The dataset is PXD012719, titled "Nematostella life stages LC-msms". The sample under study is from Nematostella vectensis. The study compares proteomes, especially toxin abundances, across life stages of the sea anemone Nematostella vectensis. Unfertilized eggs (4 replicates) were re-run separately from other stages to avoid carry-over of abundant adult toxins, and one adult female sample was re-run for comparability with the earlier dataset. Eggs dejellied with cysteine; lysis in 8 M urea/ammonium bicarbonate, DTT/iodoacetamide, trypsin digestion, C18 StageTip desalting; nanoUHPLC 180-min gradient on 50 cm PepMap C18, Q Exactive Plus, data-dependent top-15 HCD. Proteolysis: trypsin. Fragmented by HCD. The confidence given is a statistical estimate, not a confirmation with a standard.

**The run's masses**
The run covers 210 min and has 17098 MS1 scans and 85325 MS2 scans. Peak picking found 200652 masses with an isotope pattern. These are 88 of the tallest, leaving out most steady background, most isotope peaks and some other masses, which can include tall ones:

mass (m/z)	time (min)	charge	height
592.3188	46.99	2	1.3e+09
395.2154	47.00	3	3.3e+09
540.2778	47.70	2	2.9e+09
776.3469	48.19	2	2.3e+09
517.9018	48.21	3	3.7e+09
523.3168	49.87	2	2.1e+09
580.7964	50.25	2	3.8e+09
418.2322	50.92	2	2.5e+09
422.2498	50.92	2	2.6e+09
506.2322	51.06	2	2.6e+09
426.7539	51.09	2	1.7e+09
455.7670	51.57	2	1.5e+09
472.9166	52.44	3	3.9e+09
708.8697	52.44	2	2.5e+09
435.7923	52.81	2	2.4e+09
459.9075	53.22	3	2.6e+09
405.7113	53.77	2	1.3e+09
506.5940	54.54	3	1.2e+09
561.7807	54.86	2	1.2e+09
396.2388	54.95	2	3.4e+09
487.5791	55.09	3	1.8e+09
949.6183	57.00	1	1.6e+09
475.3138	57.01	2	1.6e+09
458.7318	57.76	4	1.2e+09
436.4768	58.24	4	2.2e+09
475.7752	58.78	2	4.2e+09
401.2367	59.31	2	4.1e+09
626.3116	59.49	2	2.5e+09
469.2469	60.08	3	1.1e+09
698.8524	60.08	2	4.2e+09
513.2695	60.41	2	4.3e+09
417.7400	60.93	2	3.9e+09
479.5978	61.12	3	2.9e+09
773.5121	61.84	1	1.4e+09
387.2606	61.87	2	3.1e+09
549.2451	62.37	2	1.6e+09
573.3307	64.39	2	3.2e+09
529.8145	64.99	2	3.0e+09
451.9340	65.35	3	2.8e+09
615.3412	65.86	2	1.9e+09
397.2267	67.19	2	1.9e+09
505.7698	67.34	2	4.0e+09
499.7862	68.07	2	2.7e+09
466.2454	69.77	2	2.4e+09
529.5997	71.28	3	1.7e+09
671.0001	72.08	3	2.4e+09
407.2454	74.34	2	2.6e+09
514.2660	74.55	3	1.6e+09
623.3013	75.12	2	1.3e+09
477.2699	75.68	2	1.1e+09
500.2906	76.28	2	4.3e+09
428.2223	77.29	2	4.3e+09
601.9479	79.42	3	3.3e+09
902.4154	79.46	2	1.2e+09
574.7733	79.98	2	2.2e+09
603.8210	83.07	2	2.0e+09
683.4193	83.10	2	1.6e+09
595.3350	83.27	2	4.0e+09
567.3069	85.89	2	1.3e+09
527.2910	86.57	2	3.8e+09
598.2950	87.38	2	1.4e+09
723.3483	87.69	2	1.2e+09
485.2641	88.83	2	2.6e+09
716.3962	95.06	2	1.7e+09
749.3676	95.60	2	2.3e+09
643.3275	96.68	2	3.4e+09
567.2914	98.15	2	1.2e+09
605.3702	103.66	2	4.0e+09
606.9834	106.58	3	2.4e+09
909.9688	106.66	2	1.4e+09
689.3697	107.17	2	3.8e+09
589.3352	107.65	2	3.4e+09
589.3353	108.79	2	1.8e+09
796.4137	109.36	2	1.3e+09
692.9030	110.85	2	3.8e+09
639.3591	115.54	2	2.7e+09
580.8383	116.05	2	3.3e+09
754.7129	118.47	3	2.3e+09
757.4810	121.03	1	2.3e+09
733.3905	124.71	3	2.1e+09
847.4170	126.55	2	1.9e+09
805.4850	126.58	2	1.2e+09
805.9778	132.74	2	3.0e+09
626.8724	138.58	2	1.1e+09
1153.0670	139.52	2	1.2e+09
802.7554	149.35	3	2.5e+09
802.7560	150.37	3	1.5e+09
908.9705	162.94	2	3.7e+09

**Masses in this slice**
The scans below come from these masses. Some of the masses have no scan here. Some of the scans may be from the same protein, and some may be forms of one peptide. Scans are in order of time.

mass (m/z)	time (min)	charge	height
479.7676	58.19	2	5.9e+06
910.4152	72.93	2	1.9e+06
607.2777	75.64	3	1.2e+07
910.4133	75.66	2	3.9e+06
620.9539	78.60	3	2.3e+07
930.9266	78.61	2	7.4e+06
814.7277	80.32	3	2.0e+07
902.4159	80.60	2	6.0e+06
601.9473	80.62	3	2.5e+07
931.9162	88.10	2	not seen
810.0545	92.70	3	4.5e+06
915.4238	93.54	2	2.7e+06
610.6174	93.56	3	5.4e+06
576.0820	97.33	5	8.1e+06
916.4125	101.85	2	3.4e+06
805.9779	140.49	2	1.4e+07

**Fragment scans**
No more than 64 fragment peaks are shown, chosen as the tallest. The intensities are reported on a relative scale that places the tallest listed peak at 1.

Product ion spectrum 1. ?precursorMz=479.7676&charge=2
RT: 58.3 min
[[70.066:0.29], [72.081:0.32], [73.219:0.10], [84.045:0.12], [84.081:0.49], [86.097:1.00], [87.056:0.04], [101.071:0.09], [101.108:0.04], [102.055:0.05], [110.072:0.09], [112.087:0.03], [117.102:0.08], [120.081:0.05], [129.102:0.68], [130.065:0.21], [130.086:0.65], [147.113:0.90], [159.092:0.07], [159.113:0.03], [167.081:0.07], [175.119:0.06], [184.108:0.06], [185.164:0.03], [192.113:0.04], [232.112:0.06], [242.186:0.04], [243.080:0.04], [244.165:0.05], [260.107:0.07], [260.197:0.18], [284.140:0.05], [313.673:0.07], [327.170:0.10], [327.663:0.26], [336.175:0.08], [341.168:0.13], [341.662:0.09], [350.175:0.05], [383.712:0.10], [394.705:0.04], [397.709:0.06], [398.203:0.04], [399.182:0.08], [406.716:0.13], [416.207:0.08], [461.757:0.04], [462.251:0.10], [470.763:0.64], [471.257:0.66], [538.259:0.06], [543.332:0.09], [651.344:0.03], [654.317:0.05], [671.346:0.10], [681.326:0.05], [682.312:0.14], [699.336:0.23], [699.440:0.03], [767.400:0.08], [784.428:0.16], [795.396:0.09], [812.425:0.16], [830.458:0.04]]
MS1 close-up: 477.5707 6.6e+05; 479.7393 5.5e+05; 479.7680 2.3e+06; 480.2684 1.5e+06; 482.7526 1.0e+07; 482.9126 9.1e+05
Putative peptide: QMRPWLK (prob. 0.95)
Labelled peaks: immonium P 70.066, immonium Q-NH3 84.045, immonium K-NH3 84.081, immonium L/I 86.097, a1 101.071, immonium K 101.108, immonium R-NH3 112.087, y1-H2O 129.102, y1-NH3 130.086, y1 147.113, immonium W 159.092, a2 232.112, y2-H2O 242.186, b2-NH3 243.080, b2 260.107, y2 260.197, internal PW 284.140, b5-H2O²⁺ 341.168, b5-NH3²⁺ 341.662, b5²⁺ 350.175, b6-H2O²⁺ 397.709, b3-H2O 398.203, b3-NH3 399.182, b6²⁺ 406.716, b3 416.207, precursor-H2O²⁺ 470.763, precursor-NH3²⁺ 471.257, y4 543.332, a5 671.346, b5-H2O 681.326, b5-NH3 682.312, b5 699.336, y5 699.440, a6 784.428, b6-NH3 795.396, b6 812.425, y6 830.458

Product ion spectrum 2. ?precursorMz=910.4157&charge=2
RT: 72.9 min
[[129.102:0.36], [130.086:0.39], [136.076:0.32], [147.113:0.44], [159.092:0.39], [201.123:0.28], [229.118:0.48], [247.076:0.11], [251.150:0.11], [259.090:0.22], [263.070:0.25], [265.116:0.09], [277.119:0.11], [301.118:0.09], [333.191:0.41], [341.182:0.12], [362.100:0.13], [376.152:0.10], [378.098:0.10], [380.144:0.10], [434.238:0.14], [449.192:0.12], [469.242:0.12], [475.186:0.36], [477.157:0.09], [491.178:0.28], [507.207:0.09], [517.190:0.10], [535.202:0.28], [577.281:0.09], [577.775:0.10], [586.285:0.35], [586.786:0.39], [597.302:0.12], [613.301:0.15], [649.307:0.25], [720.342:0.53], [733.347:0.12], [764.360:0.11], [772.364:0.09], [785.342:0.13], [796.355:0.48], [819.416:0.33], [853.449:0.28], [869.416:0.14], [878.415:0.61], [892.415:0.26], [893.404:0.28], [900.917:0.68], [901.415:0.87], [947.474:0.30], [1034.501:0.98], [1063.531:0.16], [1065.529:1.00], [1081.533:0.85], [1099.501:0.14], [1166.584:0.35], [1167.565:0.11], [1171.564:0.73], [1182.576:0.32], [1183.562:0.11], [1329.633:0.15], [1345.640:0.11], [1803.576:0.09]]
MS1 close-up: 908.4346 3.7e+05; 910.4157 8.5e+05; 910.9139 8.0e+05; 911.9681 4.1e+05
Putative peptide: IDM(+15.99)DYTPDKQYTWK (prob. 0.99)
Labelled peaks: y1-H2O 129.102, y1-NH3 130.086, immonium Y 136.076, y1 147.113, immonium W 159.092, a2 201.123, b2 229.118, y2 333.191, internal PDK 341.182, b3 376.152, internal DM(+15.99)D 378.098, internal DYT 380.144, y3 434.238, internal PDKQ 469.242, b4 491.178, y4 597.302, internal PDKQYT 733.347, y12-CH4SO²⁺ 764.360, y12²⁺ 796.355, y6 853.449, precursor-CH4SO²⁺ 878.415, precursor-H2O²⁺ 901.415, y8 1065.529, y9 1166.584, y10 1329.633

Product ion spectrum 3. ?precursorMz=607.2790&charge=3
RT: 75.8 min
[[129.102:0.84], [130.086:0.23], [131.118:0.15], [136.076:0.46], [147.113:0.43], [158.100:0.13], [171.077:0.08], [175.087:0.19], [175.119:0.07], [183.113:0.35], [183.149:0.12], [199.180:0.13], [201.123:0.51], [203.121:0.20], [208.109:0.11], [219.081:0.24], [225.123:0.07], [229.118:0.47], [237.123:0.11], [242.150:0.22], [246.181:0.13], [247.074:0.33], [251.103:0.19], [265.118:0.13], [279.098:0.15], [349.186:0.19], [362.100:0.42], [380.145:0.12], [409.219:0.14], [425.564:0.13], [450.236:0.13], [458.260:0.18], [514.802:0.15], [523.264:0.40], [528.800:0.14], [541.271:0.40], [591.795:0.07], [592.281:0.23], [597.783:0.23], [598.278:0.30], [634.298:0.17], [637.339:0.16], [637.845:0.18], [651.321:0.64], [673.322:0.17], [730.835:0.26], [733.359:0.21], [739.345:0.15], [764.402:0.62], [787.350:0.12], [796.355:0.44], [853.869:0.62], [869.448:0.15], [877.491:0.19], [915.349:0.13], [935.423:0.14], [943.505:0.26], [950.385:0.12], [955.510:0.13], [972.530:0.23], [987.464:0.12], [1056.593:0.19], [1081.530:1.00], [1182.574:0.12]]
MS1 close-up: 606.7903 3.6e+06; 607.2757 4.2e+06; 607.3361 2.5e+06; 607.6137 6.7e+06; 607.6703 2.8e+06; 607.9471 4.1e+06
The same neutral mass as scan 2, at another charge, but 3 min later. A modification may sit on another residue here, which would move the fragments between the two sites. The peaks in common include scan 2's b2, y1 and y12²⁺.
Putative peptide: IDMDYTPDKQYTW(+15.99)K (prob. 0.90)
Labelled peaks: y1-H2O 129.102, y1-NH3 130.086, immonium Y 136.076, y1 147.113, a2 201.123, b2 229.118, y2 349.186, internal DMD 362.100, internal DYT 380.145, y3 450.236, y8²⁺ 541.271, y9²⁺ 591.795, y10²⁺ 673.322, y11²⁺ 730.835, y12-H2O²⁺ 787.350, y12²⁺ 796.355, y13²⁺ 853.869, y6 869.448, y8 1081.530, y9 1182.574

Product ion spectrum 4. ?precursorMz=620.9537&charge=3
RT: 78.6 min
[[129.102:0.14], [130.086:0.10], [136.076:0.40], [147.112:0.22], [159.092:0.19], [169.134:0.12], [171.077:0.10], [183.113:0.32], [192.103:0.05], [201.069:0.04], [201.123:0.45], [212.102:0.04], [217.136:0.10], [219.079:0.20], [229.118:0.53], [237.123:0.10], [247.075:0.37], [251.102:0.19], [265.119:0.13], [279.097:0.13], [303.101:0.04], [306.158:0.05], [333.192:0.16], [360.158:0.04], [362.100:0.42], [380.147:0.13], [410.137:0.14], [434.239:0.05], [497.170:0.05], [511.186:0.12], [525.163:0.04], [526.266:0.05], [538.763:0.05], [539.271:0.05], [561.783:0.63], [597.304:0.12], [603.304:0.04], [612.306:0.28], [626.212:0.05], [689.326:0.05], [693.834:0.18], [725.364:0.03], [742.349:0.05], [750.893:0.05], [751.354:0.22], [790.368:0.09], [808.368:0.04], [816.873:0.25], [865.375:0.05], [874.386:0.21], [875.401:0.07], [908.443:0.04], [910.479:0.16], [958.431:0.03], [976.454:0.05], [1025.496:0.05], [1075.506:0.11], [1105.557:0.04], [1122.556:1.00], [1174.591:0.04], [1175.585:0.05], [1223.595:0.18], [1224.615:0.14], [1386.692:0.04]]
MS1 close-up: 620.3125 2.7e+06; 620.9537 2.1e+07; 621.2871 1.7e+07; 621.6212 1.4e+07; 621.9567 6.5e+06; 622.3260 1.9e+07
Against scan 2, the neutral mass is about 41.02 Da heavier. Recurring here: that scan's b2, y1, y2, y3 and y4. Shifted by that mass, divided by the ion's charge: that scan's y12²⁺ to 816.873.
Putative peptide: IDMDYTPDK(+57.02)QYTWK (prob. 0.90)
Labelled peaks: y1-H2O 129.102, y1-NH3 130.086, immonium Y 136.076, y1 147.112, immonium W 159.092, a2 201.123, internal DM-CO 219.079, b2 229.118, internal YT-CO 237.123, internal DM 247.075, internal DY-CO 251.102, internal YT 265.119, internal DY 279.097, y2 333.192, b3 360.158, internal DMD 362.100, internal DYT 380.147, internal MDY 410.137, y3 434.239, internal MDYT 511.186, internal DMDY 525.163, y8²⁺ 561.783, y4 597.304, y9-H2O²⁺ 603.304, y9²⁺ 612.306, internal PDK(+57.02)QY 689.326, y10²⁺ 693.834, y5 725.364, y11-H2O²⁺ 742.349, y11²⁺ 751.354, internal PDK(+57.02)QYT 790.368, y12-NH3²⁺ 808.368, y12²⁺ 816.873, y13-H2O²⁺ 865.375, y13²⁺ 874.386, y6 910.479, y7 1025.496, y8 1122.556, y9 1223.595

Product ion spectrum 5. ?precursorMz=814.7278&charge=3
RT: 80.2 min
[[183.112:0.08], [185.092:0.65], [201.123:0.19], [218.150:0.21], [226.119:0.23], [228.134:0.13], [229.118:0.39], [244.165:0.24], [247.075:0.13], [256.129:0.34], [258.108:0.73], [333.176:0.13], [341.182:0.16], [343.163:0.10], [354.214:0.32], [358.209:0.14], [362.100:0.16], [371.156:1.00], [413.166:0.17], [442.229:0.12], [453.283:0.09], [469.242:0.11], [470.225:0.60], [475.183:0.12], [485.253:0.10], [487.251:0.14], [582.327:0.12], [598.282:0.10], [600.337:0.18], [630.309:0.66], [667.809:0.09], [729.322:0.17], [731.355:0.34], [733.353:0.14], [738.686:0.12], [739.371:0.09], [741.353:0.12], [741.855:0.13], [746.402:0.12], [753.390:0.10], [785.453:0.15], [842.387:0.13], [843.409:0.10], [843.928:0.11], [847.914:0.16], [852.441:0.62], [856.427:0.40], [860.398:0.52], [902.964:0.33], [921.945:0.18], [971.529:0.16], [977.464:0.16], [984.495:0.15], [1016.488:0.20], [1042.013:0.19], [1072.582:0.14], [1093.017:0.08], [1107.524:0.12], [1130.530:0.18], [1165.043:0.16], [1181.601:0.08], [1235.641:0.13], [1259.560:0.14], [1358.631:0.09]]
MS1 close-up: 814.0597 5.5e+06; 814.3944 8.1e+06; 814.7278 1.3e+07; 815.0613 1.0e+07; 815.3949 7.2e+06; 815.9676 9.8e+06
Relative to scan 4, the neutral mass is about 581.32 Da heavier. Shared peaks include scan 4's b2. Moved by the same mass, divided by the ion's charge: scan 4's y8²⁺ to 852.441 (y13²⁺ here), y9²⁺ to 902.964 (y14²⁺ here), y10²⁺ to 984.495 (y15²⁺ here), y11²⁺ to 1042.013 (y16²⁺ here), y12²⁺ to 1107.524 (y17²⁺ here).
Putative peptide: IDMDYTPDKQYTWK(+57.02)IENPK (prob. 0.90)
Labelled peaks: a2 201.123, b2 229.118, y2 244.165, y3-NH3 341.182, y3 358.209, internal DMD 362.100, internal TPDK 442.229, y4-H2O 469.242, y4-NH3 470.225, b4 475.183, y4 487.251, y5-H2O 582.327, y5 600.337, internal PDKQYT 733.353, y17³⁺ 738.686, y11²⁺ 746.402, y6 785.453, y13-NH3²⁺ 843.928, y13²⁺ 852.441, y14²⁺ 902.964, y7 971.529, y15²⁺ 984.495, y16²⁺ 1042.013, y8 1072.582, y17²⁺ 1107.524, y18²⁺ 1165.043, y9 1235.641

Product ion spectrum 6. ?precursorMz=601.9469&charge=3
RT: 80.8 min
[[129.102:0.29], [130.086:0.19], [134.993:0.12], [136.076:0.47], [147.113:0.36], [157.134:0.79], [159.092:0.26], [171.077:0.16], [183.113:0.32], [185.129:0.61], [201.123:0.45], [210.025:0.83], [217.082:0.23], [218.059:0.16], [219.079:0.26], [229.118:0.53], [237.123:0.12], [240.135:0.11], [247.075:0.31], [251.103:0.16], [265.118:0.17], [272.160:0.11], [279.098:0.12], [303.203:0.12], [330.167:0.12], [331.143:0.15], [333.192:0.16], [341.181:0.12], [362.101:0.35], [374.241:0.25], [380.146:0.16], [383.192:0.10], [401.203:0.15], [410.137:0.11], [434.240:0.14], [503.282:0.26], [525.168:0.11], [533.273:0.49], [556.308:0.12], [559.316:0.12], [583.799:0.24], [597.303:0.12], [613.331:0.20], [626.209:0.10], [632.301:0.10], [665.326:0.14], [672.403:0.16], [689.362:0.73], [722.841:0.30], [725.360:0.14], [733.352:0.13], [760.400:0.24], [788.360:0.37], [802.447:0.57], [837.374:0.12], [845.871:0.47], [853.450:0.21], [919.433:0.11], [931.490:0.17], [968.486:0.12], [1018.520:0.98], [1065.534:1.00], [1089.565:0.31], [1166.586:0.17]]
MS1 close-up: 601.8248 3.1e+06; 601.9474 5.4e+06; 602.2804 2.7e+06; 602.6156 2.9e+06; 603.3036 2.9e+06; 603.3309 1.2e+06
Relative to scan 4, this peptide measures about 57.02 Da lighter. Shared peaks include that scan's b2, y1, y2, y3, y4 and y5. Moved by the same mass, divided by the ion's charge: scan 4's y6 to 853.450, y7 to 968.486, y8 to 1065.534, y8²⁺ to 533.273, y9 to 1166.586.
Putative peptide: IDMDYTPDKQYTWK (prob. 0.99)
Labelled peaks: y1-H2O 129.102, y1-NH3 130.086, immonium Y 136.076, y1 147.113, immonium W 159.092, a2 201.123, b2 229.118, y2 333.192, internal PDK 341.181, internal DMD 362.101, internal DYT 380.146, internal MDY 410.137, y3 434.240, internal DMDY 525.168, y8²⁺ 533.273, y9²⁺ 583.799, y4 597.303, internal PDKQY 632.301, y10²⁺ 665.326, y11²⁺ 722.841, y5 725.360, internal PDKQYT 733.352, y12²⁺ 788.360, y13²⁺ 845.871, y6 853.450, y7 968.486, y8 1065.534, y9 1166.586

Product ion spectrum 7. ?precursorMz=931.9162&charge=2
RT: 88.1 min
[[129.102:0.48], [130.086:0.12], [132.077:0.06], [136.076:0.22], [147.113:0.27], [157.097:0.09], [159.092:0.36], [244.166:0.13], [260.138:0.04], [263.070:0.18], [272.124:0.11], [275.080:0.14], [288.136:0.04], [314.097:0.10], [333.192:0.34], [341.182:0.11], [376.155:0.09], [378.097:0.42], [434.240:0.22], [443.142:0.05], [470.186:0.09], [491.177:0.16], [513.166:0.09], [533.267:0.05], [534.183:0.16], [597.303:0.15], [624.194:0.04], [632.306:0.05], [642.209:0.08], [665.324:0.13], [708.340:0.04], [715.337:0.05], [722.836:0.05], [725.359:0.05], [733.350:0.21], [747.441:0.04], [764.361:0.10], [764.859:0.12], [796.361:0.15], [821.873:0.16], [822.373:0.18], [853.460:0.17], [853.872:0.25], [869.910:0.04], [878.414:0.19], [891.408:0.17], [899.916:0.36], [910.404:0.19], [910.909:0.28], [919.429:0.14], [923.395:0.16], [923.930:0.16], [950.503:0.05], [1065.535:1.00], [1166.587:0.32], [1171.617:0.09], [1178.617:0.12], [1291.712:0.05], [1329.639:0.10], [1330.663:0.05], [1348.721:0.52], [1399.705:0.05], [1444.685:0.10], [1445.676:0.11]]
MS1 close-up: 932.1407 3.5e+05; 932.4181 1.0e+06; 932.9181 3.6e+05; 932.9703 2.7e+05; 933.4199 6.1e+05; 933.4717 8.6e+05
Compared with scan 2, the neutral mass is about 43.00 Da heavier. Shared peaks include scan 2's y2, y3, y4, y6, y8, y9, y10 and y12²⁺. Moved by the same mass: that scan's b2 to 272.124, b4 to 534.183.
Putative peptide: (+43.01)-IDM(+15.99)DYTPDKQYTWK (prob. 0.85)
Labelled peaks: a1 129.102, y1-NH3 130.086, immonium Y 136.076, y1 147.113, b1 157.097, immonium W 159.092, internal TW-CO 260.138, internal DM(+15.99) 263.070, b2 272.124, internal TW 288.136, y2 333.192, internal PDK 341.182, internal DM(+15.99)D 378.097, y3 434.240, b4-CH4SO 470.186, y8²⁺ 533.267, b4 534.183, y4 597.303, internal PDKQY 632.306, y10²⁺ 665.324, y5-NH3 708.340, y11²⁺ 722.836, y5 725.359, internal PDKQYT 733.350, y12-CH4SO²⁺ 764.361, y12-CH4SO²⁺ M+1 764.859, y12²⁺ 796.361, y13-CH4SO²⁺ 821.873, y13-CH4SO²⁺ M+1 822.373, y6 853.460, y13²⁺ 853.872, precursor-CH4SO²⁺ 899.916, precursor-NH3²⁺ 923.395, y8 1065.535, y9 1166.587, y10 1329.639, y11 1444.685, y11 M+1 1445.676

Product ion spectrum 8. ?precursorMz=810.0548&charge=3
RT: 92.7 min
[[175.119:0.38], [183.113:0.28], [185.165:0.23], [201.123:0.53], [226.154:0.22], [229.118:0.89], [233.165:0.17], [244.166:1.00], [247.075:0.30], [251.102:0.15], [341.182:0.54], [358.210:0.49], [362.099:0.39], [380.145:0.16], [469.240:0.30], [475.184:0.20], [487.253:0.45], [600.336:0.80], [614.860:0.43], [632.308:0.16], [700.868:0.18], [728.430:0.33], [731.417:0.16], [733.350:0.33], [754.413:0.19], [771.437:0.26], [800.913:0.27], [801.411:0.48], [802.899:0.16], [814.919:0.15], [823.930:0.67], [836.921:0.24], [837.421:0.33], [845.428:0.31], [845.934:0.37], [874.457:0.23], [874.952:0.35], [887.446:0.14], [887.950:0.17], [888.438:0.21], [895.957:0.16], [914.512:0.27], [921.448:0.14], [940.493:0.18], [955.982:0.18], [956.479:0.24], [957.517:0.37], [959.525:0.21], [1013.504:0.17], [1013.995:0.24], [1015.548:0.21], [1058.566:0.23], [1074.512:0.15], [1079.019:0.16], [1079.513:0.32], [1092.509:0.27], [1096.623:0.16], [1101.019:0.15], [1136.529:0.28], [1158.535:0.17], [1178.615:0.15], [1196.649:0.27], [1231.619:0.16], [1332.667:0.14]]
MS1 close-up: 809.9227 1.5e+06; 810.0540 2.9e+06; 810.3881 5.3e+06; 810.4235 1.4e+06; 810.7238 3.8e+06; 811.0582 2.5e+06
Putative peptide: no confident match

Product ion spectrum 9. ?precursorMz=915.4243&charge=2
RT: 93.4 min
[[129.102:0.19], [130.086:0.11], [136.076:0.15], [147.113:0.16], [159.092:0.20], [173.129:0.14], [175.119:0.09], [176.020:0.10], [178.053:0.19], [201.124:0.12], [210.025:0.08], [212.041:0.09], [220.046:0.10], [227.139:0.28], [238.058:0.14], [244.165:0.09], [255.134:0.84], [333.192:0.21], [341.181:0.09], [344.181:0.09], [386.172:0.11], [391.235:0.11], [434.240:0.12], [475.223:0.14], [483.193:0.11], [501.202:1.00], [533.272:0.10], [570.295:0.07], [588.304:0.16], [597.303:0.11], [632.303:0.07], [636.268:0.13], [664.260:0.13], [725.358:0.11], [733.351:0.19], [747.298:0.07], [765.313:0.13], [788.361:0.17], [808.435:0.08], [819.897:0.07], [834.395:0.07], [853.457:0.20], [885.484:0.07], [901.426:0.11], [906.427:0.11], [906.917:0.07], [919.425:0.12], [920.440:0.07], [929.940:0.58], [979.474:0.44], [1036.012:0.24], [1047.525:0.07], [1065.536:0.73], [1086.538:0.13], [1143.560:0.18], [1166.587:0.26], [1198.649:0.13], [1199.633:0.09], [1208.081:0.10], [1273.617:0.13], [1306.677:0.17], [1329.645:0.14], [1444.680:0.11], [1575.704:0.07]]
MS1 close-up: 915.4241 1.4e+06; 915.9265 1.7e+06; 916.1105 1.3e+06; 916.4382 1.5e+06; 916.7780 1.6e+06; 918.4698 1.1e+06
Relative to scan 6, the neutral mass is about 26.02 Da heavier. Shared peaks include scan 6's y3, y4, y5, y6, y8, y8²⁺, y9 and y12²⁺. Shifted by that mass: scan 6's b2 to 255.134.
Putative peptide: (+26.02)-IDMDYTPDKQYTWK (prob. 0.85)
Labelled peaks: y1-H2O 129.102, y1-NH3 130.086, immonium Y 136.076, y1 147.113, immonium W 159.092, a2 227.139, b2 255.134, y2 333.192, internal PDK 341.181, b3 386.172, y3 434.240, b4-H2O 483.193, b4 501.202, y8²⁺ 533.272, y4 597.303, internal PDKQY 632.303, a5 636.268, b5 664.260, y5 725.358, internal PDKQYT 733.351, b6-H2O 747.298, b6 765.313, y12²⁺ 788.361, y6 853.457, precursor-H2O²⁺ 906.427, precursor-NH3²⁺ 906.917, y8-H2O 1047.525, y8 1065.536, y9 1166.587, y10 1329.645, y11 1444.680, y12 1575.704

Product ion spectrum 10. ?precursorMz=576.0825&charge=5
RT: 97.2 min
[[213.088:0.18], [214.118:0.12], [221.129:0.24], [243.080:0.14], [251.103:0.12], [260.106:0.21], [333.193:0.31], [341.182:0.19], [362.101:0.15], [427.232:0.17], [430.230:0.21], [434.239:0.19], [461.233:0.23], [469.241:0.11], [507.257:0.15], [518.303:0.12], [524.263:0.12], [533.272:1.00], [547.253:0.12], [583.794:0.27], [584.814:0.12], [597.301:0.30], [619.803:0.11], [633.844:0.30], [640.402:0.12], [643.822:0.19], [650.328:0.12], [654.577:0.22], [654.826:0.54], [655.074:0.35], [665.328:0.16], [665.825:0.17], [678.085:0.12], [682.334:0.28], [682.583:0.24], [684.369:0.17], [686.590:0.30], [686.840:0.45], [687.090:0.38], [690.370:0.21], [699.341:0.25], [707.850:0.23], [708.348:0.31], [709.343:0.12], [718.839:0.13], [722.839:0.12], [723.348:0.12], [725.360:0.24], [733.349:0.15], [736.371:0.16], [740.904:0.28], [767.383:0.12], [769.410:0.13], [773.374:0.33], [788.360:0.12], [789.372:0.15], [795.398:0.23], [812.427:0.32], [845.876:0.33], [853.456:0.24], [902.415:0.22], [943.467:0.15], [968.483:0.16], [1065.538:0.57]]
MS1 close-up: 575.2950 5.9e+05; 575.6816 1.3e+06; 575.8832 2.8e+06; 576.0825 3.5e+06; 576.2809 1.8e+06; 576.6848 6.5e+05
Putative peptide: MQMRPWLKIDMDYTPDKQYTWK at M+2 (prob. 0.99)
Labelled peaks: internal PD 213.088, b2-NH3 243.080, b2 260.106, y2 333.193, internal PDK 341.182, internal DMD 362.101, y6²⁺ 427.232, y3 434.239, internal PDKQ 469.241, y8-H2O²⁺ 524.263, y8²⁺ 533.272, b4 547.253, y9²⁺ 583.794, y4 597.301, y10²⁺ 665.328, y10²⁺ M+1 665.825, y16³⁺ 682.334, y11²⁺ 722.839, y5 725.360, internal PDKQYT 733.349, b12²⁺ 773.374, y12²⁺ 788.360, y13²⁺ 845.876, y6 853.456, y14²⁺ 902.415, b7 943.467, y7 968.483, y8 1065.538

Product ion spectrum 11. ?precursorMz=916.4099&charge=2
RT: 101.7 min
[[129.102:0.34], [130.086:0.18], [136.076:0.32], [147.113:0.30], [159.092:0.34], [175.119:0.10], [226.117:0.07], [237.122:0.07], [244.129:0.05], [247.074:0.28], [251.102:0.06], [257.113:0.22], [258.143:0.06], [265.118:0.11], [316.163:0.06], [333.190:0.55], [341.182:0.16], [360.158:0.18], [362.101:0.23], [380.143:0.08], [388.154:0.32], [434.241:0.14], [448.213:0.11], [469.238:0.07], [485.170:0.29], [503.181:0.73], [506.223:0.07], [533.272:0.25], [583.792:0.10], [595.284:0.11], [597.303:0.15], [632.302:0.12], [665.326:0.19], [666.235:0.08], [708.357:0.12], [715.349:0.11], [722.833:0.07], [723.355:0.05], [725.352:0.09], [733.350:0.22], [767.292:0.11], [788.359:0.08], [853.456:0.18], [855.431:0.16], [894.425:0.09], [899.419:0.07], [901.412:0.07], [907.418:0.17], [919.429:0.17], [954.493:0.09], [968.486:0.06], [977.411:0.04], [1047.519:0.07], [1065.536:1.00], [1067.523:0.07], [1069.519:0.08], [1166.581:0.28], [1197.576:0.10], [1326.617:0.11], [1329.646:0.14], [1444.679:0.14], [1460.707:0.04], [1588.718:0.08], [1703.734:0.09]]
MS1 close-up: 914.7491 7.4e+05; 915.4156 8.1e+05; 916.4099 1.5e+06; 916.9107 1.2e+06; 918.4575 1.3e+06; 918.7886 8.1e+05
Against scan 6, the neutral mass is about 27.99 Da heavier. The peaks in common include that scan's y7, y8, y8²⁺, y9, y9²⁺, y10²⁺, y11²⁺ and y12²⁺.
Putative peptide: (+27.99)-IDMDYTPDKQYTWK (prob. 0.90)
Labelled peaks: y1-H2O 129.102, y1-NH3 130.086, immonium Y 136.076, y1 147.113, immonium W 159.092, internal YT-CO 237.122, internal DK 244.129, internal DM 247.074, b2 257.113, internal YT 265.118, y2-NH3 316.163, y2 333.190, internal PDK 341.182, a3 360.158, internal DMD 362.101, internal DYT 380.143, b3 388.154, y3 434.241, internal PDKQ 469.238, b4-H2O 485.170, b4 503.181, y8²⁺ 533.272, y9²⁺ 583.792, y4 597.303, internal PDKQY 632.302, y10²⁺ 665.326, b5 666.235, y11²⁺ 722.833, y5 725.352, internal PDKQYT 733.350, b6 767.292, y12²⁺ 788.359, y6 853.456, precursor-H2O²⁺ 907.418, y7 968.486, y8-H2O 1047.519, y8 1065.536, y9 1166.581, y10 1329.646, y11 1444.679

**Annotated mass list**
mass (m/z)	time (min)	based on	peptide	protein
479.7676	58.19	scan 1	QMRPWLK	Vitellogenin (A7S177)
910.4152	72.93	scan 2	IDM(+15.99)DYTPDKQYTWK	Vitellogenin (A7S177)
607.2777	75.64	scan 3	IDMDYTPDKQYTW(+15.99)K	Vitellogenin (A7S177)
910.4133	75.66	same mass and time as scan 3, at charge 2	IDMDYTPDKQYTW(+15.99)K	Vitellogenin (A7S177)
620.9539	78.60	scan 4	IDMDYTPDK(+57.02)QYTWK	Vitellogenin (A7S177)
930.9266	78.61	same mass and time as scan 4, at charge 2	IDMDYTPDK(+57.02)QYTWK	Vitellogenin (A7S177)
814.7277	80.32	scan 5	IDMDYTPDKQYTWK(+57.02)IENPK	Vitellogenin (A7S177)
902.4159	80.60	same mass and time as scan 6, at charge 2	IDMDYTPDKQYTWK	Vitellogenin (A7S177)
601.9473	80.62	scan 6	IDMDYTPDKQYTWK	Vitellogenin (A7S177)
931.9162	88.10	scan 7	(+43.01)-IDM(+15.99)DYTPDKQYTWK	Vitellogenin (A7S177)
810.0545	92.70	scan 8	unknown	-
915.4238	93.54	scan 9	(+26.02)-IDMDYTPDKQYTWK	Vitellogenin (A7S177)
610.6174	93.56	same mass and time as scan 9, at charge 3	(+26.02)-IDMDYTPDKQYTWK	Vitellogenin (A7S177)
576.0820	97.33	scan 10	MQMRPWLKIDMDYTPDKQYTWK at M+2	Vitellogenin (A7S177)
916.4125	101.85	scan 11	(+27.99)-IDMDYTPDKQYTWK	Vitellogenin (A7S177)
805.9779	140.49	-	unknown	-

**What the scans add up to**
- Scans 1, 2, 3, 4, 5, 6, 7, 9, 10 and 11: 4 peptides of Vitellogenin (NEMVEDRAFT_v1g205229, A7S177). These scans cover residues 987-1013 of its 1488 residues.